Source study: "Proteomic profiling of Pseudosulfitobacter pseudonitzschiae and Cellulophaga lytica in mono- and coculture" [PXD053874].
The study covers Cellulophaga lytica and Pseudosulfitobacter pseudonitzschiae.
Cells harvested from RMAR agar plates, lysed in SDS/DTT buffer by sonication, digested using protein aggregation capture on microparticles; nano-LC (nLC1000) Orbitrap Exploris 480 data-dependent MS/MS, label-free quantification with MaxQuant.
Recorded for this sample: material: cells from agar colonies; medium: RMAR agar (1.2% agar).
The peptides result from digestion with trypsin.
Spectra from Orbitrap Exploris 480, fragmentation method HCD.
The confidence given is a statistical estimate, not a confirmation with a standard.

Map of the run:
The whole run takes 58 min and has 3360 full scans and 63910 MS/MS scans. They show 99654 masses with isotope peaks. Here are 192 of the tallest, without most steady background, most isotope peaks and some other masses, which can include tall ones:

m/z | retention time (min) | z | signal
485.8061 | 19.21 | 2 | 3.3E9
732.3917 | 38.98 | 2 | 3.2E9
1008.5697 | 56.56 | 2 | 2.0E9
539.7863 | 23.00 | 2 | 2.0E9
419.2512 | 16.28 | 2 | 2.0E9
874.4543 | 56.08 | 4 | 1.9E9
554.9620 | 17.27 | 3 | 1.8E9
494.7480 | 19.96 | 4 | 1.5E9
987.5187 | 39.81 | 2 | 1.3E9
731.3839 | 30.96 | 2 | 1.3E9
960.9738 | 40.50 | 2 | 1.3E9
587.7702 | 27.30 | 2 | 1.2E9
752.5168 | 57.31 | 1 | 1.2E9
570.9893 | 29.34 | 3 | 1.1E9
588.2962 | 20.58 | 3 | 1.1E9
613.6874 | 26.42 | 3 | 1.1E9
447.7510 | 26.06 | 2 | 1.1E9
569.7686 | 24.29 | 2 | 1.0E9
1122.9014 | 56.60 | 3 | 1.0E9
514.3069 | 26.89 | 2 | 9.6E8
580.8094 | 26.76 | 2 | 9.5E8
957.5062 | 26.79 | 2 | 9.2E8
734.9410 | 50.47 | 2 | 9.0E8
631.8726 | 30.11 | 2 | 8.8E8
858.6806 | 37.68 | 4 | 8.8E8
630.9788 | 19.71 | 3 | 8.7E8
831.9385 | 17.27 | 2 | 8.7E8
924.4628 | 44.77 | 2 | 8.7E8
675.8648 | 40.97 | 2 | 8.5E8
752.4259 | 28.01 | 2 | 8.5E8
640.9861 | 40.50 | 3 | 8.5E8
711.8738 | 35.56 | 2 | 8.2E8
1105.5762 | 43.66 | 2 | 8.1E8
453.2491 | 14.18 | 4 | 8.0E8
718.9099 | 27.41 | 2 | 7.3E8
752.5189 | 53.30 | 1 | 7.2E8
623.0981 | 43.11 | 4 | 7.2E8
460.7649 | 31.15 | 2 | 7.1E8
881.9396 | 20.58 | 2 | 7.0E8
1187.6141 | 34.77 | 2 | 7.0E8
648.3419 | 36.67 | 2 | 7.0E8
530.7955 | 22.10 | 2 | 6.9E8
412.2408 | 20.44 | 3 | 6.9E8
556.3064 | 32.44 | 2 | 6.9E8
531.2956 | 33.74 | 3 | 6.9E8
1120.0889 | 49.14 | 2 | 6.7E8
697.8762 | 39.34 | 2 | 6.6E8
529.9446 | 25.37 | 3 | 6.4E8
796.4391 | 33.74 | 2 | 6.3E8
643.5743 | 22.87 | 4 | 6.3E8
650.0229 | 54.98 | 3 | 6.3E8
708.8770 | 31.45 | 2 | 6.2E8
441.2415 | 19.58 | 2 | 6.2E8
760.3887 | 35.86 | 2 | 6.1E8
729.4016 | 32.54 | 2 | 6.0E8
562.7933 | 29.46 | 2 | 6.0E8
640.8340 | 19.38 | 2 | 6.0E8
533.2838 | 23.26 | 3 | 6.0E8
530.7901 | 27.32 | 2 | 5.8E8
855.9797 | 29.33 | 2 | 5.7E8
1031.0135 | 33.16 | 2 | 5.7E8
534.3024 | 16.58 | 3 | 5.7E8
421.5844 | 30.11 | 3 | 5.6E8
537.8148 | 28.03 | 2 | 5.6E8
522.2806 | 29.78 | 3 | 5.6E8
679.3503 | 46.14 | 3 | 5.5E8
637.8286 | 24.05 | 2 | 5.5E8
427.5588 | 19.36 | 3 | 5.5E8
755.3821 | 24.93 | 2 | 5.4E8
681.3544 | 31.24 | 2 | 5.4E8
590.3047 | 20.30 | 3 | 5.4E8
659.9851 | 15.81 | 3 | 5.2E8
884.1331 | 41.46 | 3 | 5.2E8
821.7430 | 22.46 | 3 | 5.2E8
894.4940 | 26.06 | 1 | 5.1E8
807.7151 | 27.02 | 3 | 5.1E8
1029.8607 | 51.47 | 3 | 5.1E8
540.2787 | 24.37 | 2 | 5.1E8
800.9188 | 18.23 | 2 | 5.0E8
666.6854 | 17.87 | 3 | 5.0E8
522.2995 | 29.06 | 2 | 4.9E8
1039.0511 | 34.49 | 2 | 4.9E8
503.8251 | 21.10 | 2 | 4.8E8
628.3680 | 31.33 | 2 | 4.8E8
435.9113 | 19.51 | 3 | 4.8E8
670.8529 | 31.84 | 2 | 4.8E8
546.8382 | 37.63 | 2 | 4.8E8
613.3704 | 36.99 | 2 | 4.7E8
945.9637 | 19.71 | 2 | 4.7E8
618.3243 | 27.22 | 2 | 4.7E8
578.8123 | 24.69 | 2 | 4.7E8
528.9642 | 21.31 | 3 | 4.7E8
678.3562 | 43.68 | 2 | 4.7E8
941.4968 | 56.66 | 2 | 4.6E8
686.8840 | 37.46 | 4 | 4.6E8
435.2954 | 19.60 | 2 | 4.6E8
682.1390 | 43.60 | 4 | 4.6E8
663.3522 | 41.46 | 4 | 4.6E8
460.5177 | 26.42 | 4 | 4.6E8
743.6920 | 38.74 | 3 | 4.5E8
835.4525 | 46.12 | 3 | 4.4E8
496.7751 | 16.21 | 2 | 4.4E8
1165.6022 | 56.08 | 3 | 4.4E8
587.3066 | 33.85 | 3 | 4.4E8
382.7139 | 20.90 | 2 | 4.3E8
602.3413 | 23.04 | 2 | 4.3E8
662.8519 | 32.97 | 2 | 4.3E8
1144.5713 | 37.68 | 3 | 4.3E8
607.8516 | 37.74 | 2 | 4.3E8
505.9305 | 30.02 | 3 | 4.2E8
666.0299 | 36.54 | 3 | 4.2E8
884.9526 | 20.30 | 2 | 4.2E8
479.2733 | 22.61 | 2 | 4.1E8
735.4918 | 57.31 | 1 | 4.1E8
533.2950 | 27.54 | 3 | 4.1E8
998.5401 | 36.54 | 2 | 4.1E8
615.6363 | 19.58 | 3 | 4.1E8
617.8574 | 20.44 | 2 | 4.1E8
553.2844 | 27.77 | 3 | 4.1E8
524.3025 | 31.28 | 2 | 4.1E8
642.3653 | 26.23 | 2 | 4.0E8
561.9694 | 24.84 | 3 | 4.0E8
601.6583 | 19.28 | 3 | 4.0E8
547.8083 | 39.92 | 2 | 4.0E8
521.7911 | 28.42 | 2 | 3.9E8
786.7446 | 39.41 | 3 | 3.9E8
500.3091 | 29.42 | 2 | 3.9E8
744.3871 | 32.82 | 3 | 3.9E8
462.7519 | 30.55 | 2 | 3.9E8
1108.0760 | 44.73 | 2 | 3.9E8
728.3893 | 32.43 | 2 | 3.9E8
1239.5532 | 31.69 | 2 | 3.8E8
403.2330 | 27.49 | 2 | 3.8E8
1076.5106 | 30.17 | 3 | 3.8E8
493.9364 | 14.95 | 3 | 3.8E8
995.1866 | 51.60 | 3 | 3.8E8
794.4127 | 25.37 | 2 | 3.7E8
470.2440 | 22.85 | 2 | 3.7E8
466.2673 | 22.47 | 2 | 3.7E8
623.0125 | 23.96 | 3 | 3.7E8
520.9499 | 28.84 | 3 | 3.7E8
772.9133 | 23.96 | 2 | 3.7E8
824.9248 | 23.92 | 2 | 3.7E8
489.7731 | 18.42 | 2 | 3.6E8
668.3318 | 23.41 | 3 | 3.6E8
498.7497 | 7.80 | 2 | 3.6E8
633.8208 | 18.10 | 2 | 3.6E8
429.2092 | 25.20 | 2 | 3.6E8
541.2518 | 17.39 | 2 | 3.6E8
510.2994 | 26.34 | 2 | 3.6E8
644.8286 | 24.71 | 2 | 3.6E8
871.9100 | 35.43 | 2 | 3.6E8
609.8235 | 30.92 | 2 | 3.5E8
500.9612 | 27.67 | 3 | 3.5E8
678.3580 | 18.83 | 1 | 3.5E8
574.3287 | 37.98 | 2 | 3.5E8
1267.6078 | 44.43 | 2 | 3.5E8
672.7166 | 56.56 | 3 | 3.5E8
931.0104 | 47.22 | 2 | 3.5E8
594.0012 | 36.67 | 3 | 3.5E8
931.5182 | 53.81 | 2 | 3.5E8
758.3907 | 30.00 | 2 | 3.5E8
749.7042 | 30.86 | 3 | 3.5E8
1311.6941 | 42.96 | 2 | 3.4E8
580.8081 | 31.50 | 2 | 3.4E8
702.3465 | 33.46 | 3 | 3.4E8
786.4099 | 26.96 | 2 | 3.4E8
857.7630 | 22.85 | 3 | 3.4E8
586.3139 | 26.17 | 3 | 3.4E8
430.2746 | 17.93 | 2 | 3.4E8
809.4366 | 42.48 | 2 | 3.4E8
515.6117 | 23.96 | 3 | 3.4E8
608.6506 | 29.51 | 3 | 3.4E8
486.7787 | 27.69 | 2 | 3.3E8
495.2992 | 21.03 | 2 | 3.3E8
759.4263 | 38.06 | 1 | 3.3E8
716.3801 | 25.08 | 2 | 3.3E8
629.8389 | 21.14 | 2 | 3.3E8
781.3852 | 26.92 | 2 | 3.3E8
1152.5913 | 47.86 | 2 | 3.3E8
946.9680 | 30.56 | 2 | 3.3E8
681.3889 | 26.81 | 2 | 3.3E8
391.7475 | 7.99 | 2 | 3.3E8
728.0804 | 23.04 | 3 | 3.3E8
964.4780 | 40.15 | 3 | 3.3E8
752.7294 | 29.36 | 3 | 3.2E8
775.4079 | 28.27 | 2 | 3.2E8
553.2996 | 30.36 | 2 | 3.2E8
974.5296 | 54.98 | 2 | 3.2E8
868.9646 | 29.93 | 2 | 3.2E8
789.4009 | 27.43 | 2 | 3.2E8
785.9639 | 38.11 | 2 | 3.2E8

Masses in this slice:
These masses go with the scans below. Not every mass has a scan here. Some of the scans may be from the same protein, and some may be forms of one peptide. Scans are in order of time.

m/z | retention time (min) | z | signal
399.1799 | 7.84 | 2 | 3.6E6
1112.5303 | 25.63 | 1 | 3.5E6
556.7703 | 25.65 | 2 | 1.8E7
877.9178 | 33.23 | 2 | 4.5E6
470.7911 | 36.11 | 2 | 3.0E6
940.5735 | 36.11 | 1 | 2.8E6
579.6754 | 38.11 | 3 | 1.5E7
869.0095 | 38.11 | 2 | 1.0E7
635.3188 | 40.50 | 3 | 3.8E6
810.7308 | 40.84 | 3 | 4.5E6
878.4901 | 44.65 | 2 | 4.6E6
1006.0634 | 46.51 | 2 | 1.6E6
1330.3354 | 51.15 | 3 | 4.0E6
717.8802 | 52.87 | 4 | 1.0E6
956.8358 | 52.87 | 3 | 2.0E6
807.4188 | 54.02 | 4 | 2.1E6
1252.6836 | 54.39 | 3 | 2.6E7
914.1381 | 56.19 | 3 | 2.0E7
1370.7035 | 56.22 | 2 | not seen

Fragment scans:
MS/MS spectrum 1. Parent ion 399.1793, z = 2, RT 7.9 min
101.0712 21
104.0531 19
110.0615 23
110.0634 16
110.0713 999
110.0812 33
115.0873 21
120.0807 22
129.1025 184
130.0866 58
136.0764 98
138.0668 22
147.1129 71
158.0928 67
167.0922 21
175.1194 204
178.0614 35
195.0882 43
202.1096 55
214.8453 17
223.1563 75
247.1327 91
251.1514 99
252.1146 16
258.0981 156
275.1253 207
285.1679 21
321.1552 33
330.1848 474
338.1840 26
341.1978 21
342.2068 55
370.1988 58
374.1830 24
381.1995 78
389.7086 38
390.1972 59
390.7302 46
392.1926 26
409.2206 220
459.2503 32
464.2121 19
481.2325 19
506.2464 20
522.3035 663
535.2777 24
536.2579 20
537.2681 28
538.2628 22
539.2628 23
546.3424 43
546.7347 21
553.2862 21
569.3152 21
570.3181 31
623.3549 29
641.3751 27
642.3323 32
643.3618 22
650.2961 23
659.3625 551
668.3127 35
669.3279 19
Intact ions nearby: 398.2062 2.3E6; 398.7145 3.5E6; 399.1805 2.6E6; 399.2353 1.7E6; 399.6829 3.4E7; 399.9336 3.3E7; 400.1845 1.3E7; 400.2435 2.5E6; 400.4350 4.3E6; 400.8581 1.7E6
Shortlist: no peptide assigned

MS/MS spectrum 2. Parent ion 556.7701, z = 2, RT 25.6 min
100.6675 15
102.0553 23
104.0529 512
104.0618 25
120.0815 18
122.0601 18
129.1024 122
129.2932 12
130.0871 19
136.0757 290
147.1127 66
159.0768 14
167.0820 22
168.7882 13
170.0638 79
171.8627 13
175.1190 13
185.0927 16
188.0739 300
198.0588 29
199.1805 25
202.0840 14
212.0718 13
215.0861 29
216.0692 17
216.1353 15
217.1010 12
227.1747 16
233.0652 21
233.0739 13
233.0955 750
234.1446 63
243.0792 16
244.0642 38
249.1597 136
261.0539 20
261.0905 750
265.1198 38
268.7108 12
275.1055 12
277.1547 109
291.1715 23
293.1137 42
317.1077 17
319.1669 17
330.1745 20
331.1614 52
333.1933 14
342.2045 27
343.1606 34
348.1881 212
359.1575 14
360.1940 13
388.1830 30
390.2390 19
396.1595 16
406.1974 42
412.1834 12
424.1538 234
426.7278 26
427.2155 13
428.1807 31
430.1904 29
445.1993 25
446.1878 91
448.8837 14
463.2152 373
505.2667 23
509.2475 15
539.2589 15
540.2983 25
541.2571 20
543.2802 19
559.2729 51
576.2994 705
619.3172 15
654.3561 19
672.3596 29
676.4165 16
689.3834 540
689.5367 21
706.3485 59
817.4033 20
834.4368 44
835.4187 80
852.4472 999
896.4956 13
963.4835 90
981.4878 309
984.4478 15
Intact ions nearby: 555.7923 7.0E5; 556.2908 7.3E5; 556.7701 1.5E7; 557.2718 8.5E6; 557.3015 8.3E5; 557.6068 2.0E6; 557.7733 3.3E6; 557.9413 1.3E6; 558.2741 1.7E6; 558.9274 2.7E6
Shortlist:
  MEYLLDNSK, confident, 99%
Source protein: DinB-like domain-containing protein (Celly_1063, F0RET7)
Peak assignments:
102.0553,Imm-E
104.0529,Imm-M
129.1024,y(1)-H2O
130.0871,y(1)-NH3
136.0757,Imm-Y
147.1127,y(1)
199.1805,internal LL-CO
202.0840,internal NS
216.1353,y(2)-H2O
227.1747,internal LL
233.0955,a(2)
234.1446,y(2)
243.0792,b(2)-H2O
249.1597,internal YL-CO
261.0905,b(2)
265.1198,internal EY-CO
275.1055,internal EY-H2O
277.1547,internal YL
293.1137,internal EY
317.1077,internal DNS
330.1745,y(3)-H2O
331.1614,y(3)-NH3
342.2045,internal LLD
343.1606,internal LDN
348.1881,y(3)
390.2390,internal YLL
396.1595,a(3)
406.1974,internal EYL
424.1538,b(3)
426.7278,y(7)^2
430.1904,internal LDNS
446.1878,y(4)-NH3
463.2152,y(4)
505.2667,internal YLLD
559.2729,y(5)-NH3
576.2994,y(5)
672.3596,y(6)-NH3
689.3834,y(6)
834.4368,y(7)-H2O
835.4187,y(7)-NH3
852.4472,y(7)
963.4835,y(8)-H2O
981.4878,y(8)

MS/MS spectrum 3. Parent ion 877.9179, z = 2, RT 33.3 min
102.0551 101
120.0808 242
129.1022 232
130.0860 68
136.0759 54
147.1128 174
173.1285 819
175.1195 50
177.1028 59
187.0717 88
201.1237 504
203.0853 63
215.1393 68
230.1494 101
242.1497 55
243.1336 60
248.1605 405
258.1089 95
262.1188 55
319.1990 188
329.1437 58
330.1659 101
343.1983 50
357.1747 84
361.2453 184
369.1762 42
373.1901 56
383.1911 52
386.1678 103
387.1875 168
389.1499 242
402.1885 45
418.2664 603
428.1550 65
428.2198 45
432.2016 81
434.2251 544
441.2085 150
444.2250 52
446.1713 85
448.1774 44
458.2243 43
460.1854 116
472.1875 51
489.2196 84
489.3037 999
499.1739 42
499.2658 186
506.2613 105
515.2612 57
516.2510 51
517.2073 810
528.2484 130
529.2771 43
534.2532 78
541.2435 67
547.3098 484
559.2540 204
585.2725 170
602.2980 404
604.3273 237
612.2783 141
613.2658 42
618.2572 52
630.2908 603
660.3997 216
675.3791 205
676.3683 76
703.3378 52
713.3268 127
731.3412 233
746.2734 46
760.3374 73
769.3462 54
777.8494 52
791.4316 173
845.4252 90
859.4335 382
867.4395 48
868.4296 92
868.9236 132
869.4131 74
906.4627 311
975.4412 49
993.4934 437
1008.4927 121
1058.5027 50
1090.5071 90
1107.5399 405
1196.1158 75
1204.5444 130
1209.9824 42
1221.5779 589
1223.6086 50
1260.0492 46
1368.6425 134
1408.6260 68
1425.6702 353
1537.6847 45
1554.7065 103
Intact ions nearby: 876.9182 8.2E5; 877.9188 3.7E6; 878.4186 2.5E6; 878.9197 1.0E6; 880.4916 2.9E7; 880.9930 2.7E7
Shortlist:
  SLEGFNNSDMIIDATK, confident, 99%
Source protein: Peptidase M23 (Celly_0694, F0RBR2)
Peak assignments:
102.0551,Imm-E
120.0808,Imm-F
129.1022,y(1)-H2O
130.0860,y(1)-NH3
147.1128,y(1)
173.1285,a(2)
187.0717,internal EG
201.1237,b(2)
215.1393,internal LE-CO
230.1494,y(2)-H2O
243.1336,internal LE
248.1605,y(2)
262.1188,internal FN
319.1990,y(3)
330.1659,b(3)
369.1762,b(4)-H2O
387.1875,b(4)
434.2251,y(4)
506.2613,a(5)
516.2510,b(5)-H2O
534.2532,b(5)
547.3098,y(5)
630.2908,b(6)-H2O
660.3997,y(6)
769.3462,y(14)-NH3^2
777.8494,y(14)^2
791.4316,y(7)
868.9236,precursor-H2O^2
869.4131,precursor-NH3^2
906.4627,y(8)
993.4934,y(9)
1090.5071,y(10)-NH3
1107.5399,y(10)
1204.5444,y(11)-NH3
1221.5779,y(11)
1368.6425,y(12)
1408.6260,y(13)-NH3
1425.6702,y(13)
1537.6847,y(14)-NH3
1554.7065,y(14)

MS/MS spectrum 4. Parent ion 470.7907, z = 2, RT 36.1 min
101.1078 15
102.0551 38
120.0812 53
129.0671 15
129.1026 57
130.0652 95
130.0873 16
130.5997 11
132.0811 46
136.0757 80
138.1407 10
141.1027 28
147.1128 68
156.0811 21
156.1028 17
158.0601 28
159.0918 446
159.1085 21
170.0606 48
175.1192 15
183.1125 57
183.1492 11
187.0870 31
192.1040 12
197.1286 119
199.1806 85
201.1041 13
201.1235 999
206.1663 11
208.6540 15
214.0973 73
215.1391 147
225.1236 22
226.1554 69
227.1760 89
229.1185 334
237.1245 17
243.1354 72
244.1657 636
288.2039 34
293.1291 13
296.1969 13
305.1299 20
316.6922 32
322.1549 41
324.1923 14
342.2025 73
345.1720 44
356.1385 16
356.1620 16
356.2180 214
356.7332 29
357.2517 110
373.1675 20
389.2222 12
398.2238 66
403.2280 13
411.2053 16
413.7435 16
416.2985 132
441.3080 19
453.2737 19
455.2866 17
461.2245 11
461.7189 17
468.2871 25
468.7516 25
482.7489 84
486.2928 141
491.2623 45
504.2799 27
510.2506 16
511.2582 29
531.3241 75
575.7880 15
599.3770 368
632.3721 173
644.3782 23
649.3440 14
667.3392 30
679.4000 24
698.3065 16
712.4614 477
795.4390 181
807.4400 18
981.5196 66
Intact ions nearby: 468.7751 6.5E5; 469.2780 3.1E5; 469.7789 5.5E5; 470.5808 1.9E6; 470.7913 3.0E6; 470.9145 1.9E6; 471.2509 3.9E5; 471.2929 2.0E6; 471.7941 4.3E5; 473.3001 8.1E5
Shortlist:
  DLLLEIPK, confident, 99%
Source protein: DinB-like domain-containing protein (Celly_1063, F0RET7)
Peak assignments:
101.1078,Imm-K
102.0551,Imm-E
129.1026,y(1)-H2O
130.0873,y(1)-NH3
147.1128,y(1)
199.1806,internal LL-CO
201.1235,a(2)
215.1391,internal LE-CO
225.1236,internal LE-H2O
226.1554,y(2)-H2O
227.1760,internal LL
229.1185,b(2)
243.1354,internal LE
244.1657,y(2)
324.1923,b(3)-H2O
342.2025,b(3)
356.2180,internal LLE
356.7332,y(6)^2
357.2517,y(3)
453.2737,internal LEIP
455.2866,b(4)
468.2871,y(4)-H2O
486.2928,y(4)
599.3770,y(5)
679.4000,b(6)-H2O
712.4614,y(6)

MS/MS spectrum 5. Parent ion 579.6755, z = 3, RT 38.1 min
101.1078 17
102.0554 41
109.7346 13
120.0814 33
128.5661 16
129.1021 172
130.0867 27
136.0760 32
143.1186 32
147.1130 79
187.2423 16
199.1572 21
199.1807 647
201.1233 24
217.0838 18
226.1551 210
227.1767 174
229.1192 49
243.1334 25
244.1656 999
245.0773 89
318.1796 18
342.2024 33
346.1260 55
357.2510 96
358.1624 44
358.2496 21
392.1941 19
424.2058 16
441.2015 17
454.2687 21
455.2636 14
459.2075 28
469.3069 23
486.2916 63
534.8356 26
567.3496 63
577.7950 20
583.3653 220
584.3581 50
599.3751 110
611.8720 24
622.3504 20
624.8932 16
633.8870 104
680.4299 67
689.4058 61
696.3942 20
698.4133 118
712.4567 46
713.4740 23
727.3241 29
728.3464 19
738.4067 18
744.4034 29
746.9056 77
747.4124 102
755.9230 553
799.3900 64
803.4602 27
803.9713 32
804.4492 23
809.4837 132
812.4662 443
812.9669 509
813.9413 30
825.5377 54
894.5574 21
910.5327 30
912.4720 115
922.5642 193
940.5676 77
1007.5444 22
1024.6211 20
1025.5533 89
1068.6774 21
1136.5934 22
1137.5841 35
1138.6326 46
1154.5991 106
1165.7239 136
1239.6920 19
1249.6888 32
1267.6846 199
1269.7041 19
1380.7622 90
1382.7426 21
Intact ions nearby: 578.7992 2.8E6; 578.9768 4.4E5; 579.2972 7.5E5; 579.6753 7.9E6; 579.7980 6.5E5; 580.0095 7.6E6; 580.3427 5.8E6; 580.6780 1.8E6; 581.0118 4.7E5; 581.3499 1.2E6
Against scan 4, this peptide measures about 796.44 Da heavier. Shared peaks include that scan's y(1), y(2), y(3), y(4), y(5) and y(6). Moved by the same mass: scan 4's b(2) to 1025.5533 (b(9) here), b(3) to 1138.6326 (b(10) here).
Shortlist:
  ILDETPKDLLLEIPK, confident, 99%
Source protein: DinB-like domain-containing protein (Celly_1063, F0RET7)
Peak assignments:
101.1078,Imm-K
102.0554,Imm-E
129.1021,y(1)-H2O
130.0867,y(1)-NH3
147.1130,y(1)
199.1807,a(2)
201.1233,internal LD-CO
217.0838,internal DE-CO
226.1551,y(2)-H2O
227.1767,b(2)
229.1192,internal LD
243.1334,internal LE
244.1656,y(2)
245.0773,internal DE
342.2024,b(3)
346.1260,internal DET
357.2510,y(3)
358.1624,internal LDE
454.2687,internal PKDL
459.2075,internal LDET
486.2916,y(4)
534.8356,y(9)^2
567.3496,internal PKDLL
583.3653,y(10)^2
599.3751,y(5)
624.8932,y(11)-H2O^2
633.8870,y(11)^2
680.4299,internal PKDLLL
689.4058,y(12)-H2O^2
698.4133,y(12)^2
712.4567,y(6)
746.9056,y(13)-H2O^2
747.4124,y(13)-H2O^2 iso1
755.9230,y(13)^2
803.4602,y(14)-H2O^2
812.4662,y(14)^2
812.9669,y(14)^2 iso1
825.5377,y(7)
912.4720,b(8)
922.5642,y(8)-H2O
940.5676,y(8)
1007.5444,b(9)-H2O
1025.5533,b(9)
1068.6774,y(9)
1138.6326,b(10)
1165.7239,y(10)
1380.7622,b(12)

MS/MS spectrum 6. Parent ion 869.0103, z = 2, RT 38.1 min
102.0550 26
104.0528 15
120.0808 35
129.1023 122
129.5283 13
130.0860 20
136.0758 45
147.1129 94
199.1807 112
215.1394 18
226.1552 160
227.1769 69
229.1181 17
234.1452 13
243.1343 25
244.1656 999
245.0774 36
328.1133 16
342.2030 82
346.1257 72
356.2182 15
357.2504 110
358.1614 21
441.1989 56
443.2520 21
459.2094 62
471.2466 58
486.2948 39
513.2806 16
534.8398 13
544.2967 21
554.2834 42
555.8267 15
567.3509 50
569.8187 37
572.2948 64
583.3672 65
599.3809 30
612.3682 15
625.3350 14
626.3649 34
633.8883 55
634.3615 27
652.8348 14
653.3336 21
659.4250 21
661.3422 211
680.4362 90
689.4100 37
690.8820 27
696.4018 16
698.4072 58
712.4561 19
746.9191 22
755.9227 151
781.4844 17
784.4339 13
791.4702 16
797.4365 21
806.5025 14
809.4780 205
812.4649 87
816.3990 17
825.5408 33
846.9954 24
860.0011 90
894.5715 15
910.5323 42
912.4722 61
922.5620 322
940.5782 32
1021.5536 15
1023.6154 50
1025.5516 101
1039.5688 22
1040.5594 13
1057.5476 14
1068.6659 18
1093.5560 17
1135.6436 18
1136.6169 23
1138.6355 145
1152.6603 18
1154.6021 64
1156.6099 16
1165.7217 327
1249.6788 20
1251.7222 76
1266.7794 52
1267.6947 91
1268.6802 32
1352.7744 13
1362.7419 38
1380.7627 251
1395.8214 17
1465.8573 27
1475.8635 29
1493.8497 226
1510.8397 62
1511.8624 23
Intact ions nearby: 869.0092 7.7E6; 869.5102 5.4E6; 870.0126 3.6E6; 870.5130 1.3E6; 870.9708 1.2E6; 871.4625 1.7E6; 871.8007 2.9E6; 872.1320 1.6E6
The same neutral mass as scan 5, at another charge and at about the same time. The peaks in common include that scan's y(9), y(9)^2, y(10), y(10)^2, y(11)^2, y(12)^2, y(13)^2 and y(14)^2.
Shortlist:
  ILDETPKDLLLEIPK, confident, 99%
Source protein: DinB-like domain-containing protein (Celly_1063, F0RET7)
Peak assignments:
102.0550,Imm-E
129.1023,y(1)-H2O
130.0860,y(1)-NH3
147.1129,y(1)
199.1807,a(2)
215.1394,internal LE-CO
226.1552,y(2)-H2O
227.1769,b(2)
229.1181,internal LD
243.1343,internal LE
244.1656,y(2)
245.0774,internal DE
328.1133,internal DET-H2O
342.2030,b(3)
346.1257,internal DET
356.2182,internal LLE
357.2504,y(3)
358.1614,internal LDE
443.2520,a(4)
459.2094,internal LDET
471.2466,b(4)
486.2948,y(4)
513.2806,b(9)^2
534.8398,y(9)^2
544.2967,a(5)
554.2834,b(5)-H2O
567.3509,internal PKDLL
569.8187,b(10)^2
572.2948,b(5)
583.3672,y(10)^2
599.3809,y(5)
626.3649,b(11)^2
633.8883,y(11)^2
680.4362,internal PKDLLL
689.4100,y(12)-H2O^2
690.8820,b(12)^2
698.4072,y(12)^2
712.4561,y(6)
746.9191,y(13)-H2O^2
755.9227,y(13)^2
797.4365,b(7)
812.4649,y(14)^2
825.5408,y(7)
860.0011,precursor-H2O^2
912.4722,b(8)
922.5620,y(8)-H2O
940.5782,y(8)
1025.5516,b(9)
1068.6659,y(9)
1138.6355,b(10)
1165.7217,y(10)
1251.7222,b(11)
1266.7794,y(11)
1352.7744,a(12)
1362.7419,b(12)-H2O
1380.7627,b(12)
1395.8214,y(12)
1465.8573,a(13)
1493.8497,b(13)
1510.8397,y(13)

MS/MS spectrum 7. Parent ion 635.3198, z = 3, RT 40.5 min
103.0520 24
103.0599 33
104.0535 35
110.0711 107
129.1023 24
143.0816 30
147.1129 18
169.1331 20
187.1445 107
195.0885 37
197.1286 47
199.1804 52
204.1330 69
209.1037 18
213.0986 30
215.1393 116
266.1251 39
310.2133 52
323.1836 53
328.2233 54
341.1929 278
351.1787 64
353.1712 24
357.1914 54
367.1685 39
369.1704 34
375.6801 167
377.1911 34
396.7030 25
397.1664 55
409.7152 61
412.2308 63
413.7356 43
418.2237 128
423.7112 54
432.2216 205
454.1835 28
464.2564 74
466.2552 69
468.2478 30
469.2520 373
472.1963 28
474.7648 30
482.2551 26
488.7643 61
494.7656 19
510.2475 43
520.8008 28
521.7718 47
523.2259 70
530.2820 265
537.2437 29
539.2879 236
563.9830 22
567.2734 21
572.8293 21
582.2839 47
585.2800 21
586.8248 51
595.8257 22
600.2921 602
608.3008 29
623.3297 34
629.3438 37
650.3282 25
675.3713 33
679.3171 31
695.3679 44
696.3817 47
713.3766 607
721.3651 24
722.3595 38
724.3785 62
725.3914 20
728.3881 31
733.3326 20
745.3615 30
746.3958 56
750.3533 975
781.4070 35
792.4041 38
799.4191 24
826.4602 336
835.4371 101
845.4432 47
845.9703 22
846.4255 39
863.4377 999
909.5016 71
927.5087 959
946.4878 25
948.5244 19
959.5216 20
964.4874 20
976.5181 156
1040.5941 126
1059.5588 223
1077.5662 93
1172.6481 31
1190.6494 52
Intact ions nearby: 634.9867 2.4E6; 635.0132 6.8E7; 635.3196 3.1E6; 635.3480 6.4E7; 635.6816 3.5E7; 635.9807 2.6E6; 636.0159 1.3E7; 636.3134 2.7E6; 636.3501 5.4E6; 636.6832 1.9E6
Shortlist: unassigned
Some peaks fit a peptide that may have been co-isolated: AAAHGDINLITLLMGAHGK [z=3] - b(2) 143.0816, y(1) 147.1129, y(2) 204.1330, y(3) 341.1929, b(4) 351.1787, y(4) 412.2308, y(5) 469.2520, b(6) 523.2259, y(6) 600.2921, y(7) 713.3766, b(8) 750.3533, y(8) 826.4602, b(9) 863.4377, y(9) 927.5087, b(10) 976.5181, y(10) 1040.5941, b(11) 1077.5662, b(12) 1190.6494

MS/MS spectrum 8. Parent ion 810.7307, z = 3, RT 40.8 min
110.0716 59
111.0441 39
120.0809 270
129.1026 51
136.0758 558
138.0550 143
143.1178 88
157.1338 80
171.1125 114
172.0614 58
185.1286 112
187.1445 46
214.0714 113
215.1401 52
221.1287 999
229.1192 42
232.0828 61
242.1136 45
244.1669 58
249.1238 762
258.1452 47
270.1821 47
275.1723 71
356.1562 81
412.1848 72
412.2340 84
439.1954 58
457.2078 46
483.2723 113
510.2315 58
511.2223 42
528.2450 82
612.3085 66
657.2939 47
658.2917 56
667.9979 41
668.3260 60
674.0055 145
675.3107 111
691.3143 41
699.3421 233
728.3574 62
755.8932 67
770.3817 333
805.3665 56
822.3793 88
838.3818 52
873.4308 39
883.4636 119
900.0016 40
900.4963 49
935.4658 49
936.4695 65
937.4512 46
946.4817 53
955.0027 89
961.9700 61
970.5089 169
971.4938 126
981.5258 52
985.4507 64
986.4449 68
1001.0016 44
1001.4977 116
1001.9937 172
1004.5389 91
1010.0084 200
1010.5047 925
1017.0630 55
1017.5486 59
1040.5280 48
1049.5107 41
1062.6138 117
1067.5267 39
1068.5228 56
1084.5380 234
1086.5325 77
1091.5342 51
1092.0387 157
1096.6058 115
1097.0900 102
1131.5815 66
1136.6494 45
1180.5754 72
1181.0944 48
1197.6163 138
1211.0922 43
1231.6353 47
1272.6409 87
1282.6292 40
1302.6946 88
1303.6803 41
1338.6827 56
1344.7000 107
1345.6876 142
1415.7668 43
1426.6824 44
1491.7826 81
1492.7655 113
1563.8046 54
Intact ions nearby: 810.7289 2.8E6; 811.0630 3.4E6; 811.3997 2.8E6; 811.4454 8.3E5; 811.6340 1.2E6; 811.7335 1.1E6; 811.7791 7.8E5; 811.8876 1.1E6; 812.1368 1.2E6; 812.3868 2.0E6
Shortlist:
  TFYPGSNTAFFLNSLASEAHQK, confident, 99%
Source protein: Stage II sporulation protein M (Celly_0207, F0RGL7)
Peak assignments:
110.0716,Imm-H
120.0809,Imm-F
129.1026,y(1)-H2O
136.0758,Imm-Y
157.1338,internal LA-CO
185.1286,internal LA
221.1287,a(2)
242.1136,internal PGS
249.1238,b(2)
258.1452,y(2)-NH3
275.1723,y(2)
356.1562,internal PGSN
412.1848,b(3)
412.2340,y(3)
457.2078,internal PGSNT
483.2723,y(4)
528.2450,internal PGSNTA
612.3085,y(5)
699.3421,y(6)
770.3817,y(7)
883.4636,y(8)
970.5089,y(9)
1001.0016,y(19)-H2O^2
1001.4977,y(19)-NH3^2
1001.9937,y(19)-NH3^2 iso1
1010.0084,y(19)^2
1067.5267,y(10)-NH3
1084.5380,y(10)
1091.5342,y(20)^2
1180.5754,y(11)-NH3
1197.6163,y(11)
1344.7000,y(12)
1491.7826,y(13)

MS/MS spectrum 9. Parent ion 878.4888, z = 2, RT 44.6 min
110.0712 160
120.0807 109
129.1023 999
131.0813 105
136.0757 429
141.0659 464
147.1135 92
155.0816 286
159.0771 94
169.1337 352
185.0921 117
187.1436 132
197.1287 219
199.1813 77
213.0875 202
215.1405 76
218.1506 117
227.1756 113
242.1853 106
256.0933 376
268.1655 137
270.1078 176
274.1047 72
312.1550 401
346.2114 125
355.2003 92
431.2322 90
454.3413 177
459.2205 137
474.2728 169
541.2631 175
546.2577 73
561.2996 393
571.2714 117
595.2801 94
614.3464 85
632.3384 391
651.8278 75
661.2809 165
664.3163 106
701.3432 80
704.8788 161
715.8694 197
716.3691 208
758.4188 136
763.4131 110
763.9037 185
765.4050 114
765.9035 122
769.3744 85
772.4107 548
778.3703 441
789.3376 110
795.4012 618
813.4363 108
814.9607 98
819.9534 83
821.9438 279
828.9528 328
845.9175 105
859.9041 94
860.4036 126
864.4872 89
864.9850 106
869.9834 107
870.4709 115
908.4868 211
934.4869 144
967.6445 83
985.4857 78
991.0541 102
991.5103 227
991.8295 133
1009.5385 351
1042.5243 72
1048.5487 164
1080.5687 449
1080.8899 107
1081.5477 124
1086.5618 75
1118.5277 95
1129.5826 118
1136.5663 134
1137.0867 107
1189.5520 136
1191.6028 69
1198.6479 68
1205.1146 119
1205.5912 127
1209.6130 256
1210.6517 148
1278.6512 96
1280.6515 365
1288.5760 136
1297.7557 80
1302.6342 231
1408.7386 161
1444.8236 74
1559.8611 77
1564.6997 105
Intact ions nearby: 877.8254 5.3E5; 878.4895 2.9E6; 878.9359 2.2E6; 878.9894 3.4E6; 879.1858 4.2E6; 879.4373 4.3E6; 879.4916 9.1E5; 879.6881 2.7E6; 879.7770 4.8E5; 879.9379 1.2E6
Shortlist: unassigned
Some peaks fit a peptide that may have been co-isolated: GTDPGLSTDIFHTEELDYIKAEATLYASGAGAAK [z=4] - y(1) 147.1135, b(2) 159.0771, y(2) 218.1506, b(3) 274.1047, y(4) 346.2114, b(6) 541.2631, y(7) 561.2996, y(8) 632.3384, y(9) 795.4012, y(10) 908.4868, y(12) 1080.5687, y(13) 1209.6130, y(14) 1280.6515, y(15) 1408.7386

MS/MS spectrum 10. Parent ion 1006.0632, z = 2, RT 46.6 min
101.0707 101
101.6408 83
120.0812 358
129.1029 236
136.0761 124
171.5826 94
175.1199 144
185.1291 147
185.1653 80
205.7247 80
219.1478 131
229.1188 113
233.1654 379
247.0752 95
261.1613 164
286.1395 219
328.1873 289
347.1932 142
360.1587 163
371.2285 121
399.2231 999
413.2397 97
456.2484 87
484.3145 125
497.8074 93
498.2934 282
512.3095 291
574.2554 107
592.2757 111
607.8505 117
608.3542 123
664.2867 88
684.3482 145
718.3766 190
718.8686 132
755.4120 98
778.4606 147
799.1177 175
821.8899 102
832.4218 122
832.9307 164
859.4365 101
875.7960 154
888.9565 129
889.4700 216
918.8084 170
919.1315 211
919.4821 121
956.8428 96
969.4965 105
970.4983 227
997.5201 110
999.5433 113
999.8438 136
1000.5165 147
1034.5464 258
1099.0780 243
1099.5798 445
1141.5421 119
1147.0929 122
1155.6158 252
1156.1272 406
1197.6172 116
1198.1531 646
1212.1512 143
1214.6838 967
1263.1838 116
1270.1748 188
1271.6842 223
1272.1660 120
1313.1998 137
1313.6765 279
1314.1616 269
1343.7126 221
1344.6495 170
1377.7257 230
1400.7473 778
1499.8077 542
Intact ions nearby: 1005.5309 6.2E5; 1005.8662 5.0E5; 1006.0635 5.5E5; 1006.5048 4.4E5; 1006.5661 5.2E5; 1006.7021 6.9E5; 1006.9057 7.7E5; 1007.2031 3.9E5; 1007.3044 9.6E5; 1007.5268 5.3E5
Shortlist:
  IDVAIVGEPTLMQLAIAEK, probable, 90%
Source protein: Succinyl-diaminopimelate desuccinylase (Celly_0828, F0RCX3)
Peak assignments:
101.0707,Imm-Q
129.1029,y(1)-H2O
229.1188,b(2)
286.1395,internal DVA
328.1873,b(3)
347.1932,y(3)
371.2285,a(4)
399.2231,b(4)
484.3145,a(5)
512.3095,b(5)
607.8505,y(11)^2
608.3542,y(11)^2 iso1
1214.6838,y(11)
1400.7473,y(13)
1499.8077,y(14)

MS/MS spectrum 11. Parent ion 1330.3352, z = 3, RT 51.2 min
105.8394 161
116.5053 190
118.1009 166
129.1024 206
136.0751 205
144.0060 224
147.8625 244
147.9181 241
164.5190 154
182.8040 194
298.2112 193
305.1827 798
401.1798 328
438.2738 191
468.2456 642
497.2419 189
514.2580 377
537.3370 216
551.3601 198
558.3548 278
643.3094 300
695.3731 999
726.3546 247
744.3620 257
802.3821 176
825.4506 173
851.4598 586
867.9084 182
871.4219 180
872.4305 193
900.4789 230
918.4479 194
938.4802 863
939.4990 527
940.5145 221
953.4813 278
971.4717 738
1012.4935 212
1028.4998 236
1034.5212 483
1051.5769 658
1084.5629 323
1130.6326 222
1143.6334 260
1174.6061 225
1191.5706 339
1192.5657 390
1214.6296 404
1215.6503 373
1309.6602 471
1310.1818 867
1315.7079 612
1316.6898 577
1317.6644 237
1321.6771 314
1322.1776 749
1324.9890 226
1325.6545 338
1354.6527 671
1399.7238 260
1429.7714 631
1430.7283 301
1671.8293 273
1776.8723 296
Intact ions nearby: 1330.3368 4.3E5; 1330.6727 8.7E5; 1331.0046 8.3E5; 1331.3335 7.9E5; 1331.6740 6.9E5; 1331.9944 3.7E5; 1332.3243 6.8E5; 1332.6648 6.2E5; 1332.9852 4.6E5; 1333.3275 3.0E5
Shortlist: no peptide assigned

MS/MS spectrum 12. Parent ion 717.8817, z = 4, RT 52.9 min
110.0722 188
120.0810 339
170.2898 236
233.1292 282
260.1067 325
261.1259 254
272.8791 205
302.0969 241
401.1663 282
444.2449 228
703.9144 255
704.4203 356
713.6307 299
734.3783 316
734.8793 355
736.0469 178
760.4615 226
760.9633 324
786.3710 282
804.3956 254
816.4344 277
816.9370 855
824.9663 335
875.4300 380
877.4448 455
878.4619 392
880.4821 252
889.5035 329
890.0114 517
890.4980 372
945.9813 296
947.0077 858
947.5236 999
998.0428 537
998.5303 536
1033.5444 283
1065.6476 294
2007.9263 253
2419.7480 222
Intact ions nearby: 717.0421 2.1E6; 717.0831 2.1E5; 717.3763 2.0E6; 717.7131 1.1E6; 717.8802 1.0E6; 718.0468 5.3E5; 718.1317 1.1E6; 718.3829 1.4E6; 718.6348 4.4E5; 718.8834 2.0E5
Shortlist:
  KGTFPDGTATDEEITQIKDLLFSTLK, probable, 90%
Source protein: DinB-like domain-containing protein (Celly_1063, F0RET7)
Peak assignments:
120.0810,Imm-F
703.9144,y(12)^2
704.4203,y(12)^2 iso1
713.6307,precursor-NH3^4
760.4615,y(13)^2
760.9633,y(13)^2 iso1
786.3710,b(8)-H2O
804.3956,b(8)
824.9663,y(14)^2
875.4300,b(9)
880.4821,y(15)-H2O^2
889.5035,y(15)^2
890.0114,y(15)^2 iso1
947.0077,y(16)^2

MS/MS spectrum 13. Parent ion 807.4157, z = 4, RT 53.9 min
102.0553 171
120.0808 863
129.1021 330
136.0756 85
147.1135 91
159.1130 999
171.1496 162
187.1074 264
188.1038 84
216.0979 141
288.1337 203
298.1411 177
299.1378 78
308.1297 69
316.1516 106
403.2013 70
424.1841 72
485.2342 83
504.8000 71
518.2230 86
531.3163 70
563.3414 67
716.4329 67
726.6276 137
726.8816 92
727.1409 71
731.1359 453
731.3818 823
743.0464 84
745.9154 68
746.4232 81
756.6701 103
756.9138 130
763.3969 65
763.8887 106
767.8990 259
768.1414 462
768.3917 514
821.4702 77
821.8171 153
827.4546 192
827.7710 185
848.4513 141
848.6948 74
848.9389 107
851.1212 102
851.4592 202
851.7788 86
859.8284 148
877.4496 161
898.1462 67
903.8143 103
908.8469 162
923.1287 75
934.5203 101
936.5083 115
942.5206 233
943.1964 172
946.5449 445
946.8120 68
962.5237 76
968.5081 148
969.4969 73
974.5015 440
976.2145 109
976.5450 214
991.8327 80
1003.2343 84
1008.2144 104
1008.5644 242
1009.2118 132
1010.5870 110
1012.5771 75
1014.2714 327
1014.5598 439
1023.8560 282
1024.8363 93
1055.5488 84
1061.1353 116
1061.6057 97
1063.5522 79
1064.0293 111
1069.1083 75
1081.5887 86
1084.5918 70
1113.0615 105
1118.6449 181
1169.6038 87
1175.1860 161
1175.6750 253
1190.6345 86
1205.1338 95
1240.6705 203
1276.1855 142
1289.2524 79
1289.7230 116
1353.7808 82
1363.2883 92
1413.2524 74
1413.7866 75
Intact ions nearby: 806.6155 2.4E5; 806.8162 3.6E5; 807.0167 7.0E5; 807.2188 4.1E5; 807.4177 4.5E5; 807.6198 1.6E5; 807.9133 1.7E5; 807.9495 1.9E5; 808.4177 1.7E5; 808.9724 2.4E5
Shortlist: unassigned

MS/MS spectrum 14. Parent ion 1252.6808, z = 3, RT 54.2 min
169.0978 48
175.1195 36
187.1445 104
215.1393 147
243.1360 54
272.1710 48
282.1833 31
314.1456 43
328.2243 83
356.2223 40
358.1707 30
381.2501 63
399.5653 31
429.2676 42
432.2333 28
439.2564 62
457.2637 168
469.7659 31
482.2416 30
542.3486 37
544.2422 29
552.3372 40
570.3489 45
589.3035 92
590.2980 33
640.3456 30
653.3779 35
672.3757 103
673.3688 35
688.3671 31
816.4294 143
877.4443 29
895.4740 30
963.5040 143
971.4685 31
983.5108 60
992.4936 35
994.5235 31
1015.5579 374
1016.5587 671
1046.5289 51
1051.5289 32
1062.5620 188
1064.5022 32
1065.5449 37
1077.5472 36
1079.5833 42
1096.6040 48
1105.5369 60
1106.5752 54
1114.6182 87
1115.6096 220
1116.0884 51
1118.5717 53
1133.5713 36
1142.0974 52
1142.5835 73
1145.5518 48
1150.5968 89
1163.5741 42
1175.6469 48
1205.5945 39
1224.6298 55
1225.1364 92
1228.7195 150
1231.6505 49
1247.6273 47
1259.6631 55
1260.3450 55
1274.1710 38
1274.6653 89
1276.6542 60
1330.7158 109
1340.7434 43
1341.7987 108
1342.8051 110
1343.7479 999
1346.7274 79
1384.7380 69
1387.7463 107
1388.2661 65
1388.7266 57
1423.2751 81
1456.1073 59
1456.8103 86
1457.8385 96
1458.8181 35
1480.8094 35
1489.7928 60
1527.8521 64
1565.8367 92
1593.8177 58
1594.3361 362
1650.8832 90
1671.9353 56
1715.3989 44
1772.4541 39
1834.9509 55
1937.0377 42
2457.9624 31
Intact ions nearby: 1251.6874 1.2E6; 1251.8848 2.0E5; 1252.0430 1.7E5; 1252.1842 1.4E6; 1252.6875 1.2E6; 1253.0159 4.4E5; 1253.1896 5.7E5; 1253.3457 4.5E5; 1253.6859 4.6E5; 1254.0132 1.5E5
Shortlist: none found

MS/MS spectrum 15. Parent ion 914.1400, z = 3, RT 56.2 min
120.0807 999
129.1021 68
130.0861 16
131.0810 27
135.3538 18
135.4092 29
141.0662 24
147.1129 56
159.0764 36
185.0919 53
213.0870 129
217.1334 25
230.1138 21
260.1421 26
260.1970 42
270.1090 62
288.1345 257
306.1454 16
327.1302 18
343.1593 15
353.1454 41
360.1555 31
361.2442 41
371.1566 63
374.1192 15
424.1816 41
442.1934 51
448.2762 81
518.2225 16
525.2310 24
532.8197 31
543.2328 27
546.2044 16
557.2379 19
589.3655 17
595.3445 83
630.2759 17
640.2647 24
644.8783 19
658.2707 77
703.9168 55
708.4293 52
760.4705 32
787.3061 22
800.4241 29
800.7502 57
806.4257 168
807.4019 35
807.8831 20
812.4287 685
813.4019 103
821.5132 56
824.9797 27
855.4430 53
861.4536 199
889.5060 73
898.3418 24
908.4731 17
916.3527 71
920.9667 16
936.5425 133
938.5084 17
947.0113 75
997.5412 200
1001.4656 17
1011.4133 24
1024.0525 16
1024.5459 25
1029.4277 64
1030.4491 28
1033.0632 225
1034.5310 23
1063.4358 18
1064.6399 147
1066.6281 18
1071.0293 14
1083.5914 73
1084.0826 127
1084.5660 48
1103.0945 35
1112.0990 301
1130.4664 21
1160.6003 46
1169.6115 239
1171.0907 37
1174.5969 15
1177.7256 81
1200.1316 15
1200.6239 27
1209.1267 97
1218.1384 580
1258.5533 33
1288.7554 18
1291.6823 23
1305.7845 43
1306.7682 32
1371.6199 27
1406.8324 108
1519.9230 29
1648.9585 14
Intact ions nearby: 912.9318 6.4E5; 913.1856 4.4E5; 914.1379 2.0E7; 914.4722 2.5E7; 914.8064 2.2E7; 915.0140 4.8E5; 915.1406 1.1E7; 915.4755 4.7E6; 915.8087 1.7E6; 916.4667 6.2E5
Relative to scan 12, this peptide measures about 128.10 Da lighter. Shared peaks include that scan's y(12)^2, y(13)^2, y(14)^2, y(15)^2 and y(16)^2.
Shortlist:
  GTFPDGTATDEEITQIKDLLFSTLK, confident, 99%
Source protein: DinB-like domain-containing protein (Celly_1063, F0RET7)
Peak assignments:
120.0807,Imm-F
129.1021,y(1)-H2O
130.0861,y(1)-NH3
131.0810,a(2)
141.0662,b(2)-H2O
147.1129,y(1)
159.0764,b(2)
185.0919,internal PD-CO
213.0870,internal PD
230.1138,internal TQ
260.1970,y(2)
270.1090,internal PDG
288.1345,b(3)-H2O
306.1454,b(3)
360.1555,internal FPD
361.2442,y(3)
371.1566,internal PDGT
374.1192,internal DEE
442.1934,internal PDGTA
448.2762,y(4)
518.2225,b(5)
532.8197,y(9)^2
557.2379,b(6)-H2O
589.3655,y(10)^2
595.3445,y(5)
644.8783,y(11)-NH3^2
703.9168,y(12)^2
708.4293,y(6)
760.4705,y(13)^2
812.4287,y(22)^3
821.5132,y(7)
824.9797,y(14)^2
861.4536,y(23)^3
889.5060,y(15)^2
908.4731,precursor-NH3^3
936.5425,y(8)
938.5084,y(16)-NH3^2
947.0113,y(16)^2
997.5412,y(17)^2
1024.0525,y(18)-H2O^2
1024.5459,y(18)-NH3^2
1033.0632,y(18)^2
1064.6399,y(9)
1083.5914,y(19)^2
1103.0945,y(20)-H2O^2
1112.0990,y(20)^2
1160.6003,y(21)-H2O^2
1169.6115,y(21)^2
1177.7256,y(10)
1209.1267,y(22)-H2O^2
1218.1384,y(22)^2
1288.7554,y(11)-NH3
1291.6823,y(23)^2
1305.7845,y(11)
1406.8324,y(12)
1519.9230,y(13)
1648.9585,y(14)

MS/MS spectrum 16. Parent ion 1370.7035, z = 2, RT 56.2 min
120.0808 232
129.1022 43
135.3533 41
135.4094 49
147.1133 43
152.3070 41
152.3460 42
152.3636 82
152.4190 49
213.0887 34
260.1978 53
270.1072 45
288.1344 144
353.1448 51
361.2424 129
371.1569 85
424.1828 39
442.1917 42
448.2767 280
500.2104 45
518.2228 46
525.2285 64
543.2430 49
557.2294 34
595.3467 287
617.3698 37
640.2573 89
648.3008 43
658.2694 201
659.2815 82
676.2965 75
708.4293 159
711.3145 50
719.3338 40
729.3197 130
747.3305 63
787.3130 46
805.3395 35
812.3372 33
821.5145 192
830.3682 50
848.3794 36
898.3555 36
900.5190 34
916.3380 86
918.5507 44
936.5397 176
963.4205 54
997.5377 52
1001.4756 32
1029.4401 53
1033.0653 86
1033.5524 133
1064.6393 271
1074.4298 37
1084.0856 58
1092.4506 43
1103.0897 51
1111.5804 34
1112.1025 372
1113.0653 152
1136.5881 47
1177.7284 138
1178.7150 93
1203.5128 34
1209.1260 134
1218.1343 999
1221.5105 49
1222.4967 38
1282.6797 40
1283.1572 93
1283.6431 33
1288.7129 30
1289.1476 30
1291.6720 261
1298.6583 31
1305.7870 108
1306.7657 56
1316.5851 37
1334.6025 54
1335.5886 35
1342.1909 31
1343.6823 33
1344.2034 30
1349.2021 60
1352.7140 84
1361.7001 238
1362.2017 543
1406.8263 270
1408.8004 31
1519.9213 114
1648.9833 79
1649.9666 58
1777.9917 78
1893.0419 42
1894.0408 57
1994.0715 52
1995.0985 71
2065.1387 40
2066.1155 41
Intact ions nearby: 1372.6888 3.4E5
Same neutral mass as scan 15, in a different charge state and at about the same time. Recurring here: that scan's y(12), y(13), y(14), y(17)^2, y(18)^2, y(20)^2, y(22)^2 and y(23)^2.
Shortlist:
  GTFPDGTATDEEITQIKDLLFSTLK, confident, 99%
Source protein: DinB-like domain-containing protein (Celly_1063, F0RET7)
Peak assignments:
120.0808,Imm-F
129.1022,y(1)-H2O
147.1133,y(1)
213.0887,internal PD
260.1978,y(2)
270.1072,internal PDG
288.1344,b(3)-H2O
361.2424,y(3)
371.1569,internal PDGT
442.1917,internal PDGTA
448.2767,y(4)
500.2104,b(5)-H2O
518.2228,b(5)
543.2430,internal PDGTAT
557.2294,b(6)-H2O
595.3467,y(5)
648.3008,a(7)
676.2965,b(7)
708.4293,y(6)
719.3338,a(8)
729.3197,b(8)-H2O
747.3305,b(8)
821.5145,y(7)
830.3682,b(9)-H2O
848.3794,b(9)
936.5397,y(8)
963.4205,b(10)
997.5377,y(17)^2
1033.0653,y(18)^2
1064.6393,y(9)
1074.4298,b(11)-H2O
1092.4506,b(11)
1103.0897,y(20)-H2O^2
1112.1025,y(20)^2
1177.7284,y(10)
1209.1260,y(22)-H2O^2
1218.1343,y(22)^2
1221.5105,b(12)
1282.6797,y(23)-H2O^2
1283.1572,y(23)-NH3^2
1289.1476,b(24)-NH3^2
1291.6720,y(23)^2
1305.7870,y(11)
1316.5851,b(13)-H2O
1342.1909,y(24)^2
1361.7001,precursor-H2O^2
1362.2017,precursor-NH3^2
1406.8263,y(12)
1519.9213,y(13)
1648.9833,y(14)
1777.9917,y(15)
1893.0419,y(16)
1894.0408,y(16) iso1
1994.0715,y(17)
2065.1387,y(18)

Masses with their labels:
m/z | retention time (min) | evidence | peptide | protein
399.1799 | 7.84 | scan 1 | not assigned | -
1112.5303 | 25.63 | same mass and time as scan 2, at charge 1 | MEYLLDNSK | DinB-like domain-containing protein (F0RET7)
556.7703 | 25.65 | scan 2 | MEYLLDNSK | DinB-like domain-containing protein (F0RET7)
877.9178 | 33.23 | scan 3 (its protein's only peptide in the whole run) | SLEGFNNSDMIIDATK | Peptidase M23 (F0RBR2) (rests on one peptide)
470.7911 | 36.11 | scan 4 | DLLLEIPK | DinB-like domain-containing protein (F0RET7)
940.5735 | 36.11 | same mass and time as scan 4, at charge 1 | DLLLEIPK | DinB-like domain-containing protein (F0RET7)
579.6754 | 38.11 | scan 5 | ILDETPKDLLLEIPK | DinB-like domain-containing protein (F0RET7)
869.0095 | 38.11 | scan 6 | ILDETPKDLLLEIPK | DinB-like domain-containing protein (F0RET7)
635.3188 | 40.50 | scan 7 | not assigned | -
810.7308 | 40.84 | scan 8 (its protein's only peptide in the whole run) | TFYPGSNTAFFLNSLASEAHQK | Stage II sporulation protein M (F0RGL7) (rests on one peptide)
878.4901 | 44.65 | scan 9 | not assigned | -
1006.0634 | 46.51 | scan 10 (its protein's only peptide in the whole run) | IDVAIVGEPTLMQLAIAEK | Succinyl-diaminopimelate desuccinylase (F0RCX3) (rests on one peptide)
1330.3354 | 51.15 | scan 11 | not assigned | -
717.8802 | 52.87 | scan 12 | KGTFPDGTATDEEITQIKDLLFSTLK | DinB-like domain-containing protein (F0RET7)
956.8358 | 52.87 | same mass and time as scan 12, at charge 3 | KGTFPDGTATDEEITQIKDLLFSTLK | DinB-like domain-containing protein (F0RET7)
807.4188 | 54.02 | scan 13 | not assigned | -
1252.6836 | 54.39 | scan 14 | not assigned | -
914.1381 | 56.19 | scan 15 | GTFPDGTATDEEITQIKDLLFSTLK | DinB-like domain-containing protein (F0RET7)
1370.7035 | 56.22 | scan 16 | GTFPDGTATDEEITQIKDLLFSTLK | DinB-like domain-containing protein (F0RET7)

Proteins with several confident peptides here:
- Scans 2, 4, 5, 6, 12, 15 and 16: 5 peptides of DinB-like domain-containing protein (Celly_1063, F0RET7). These scans cover residues 1-9, 18-32 and 73-98 of its 153 residues.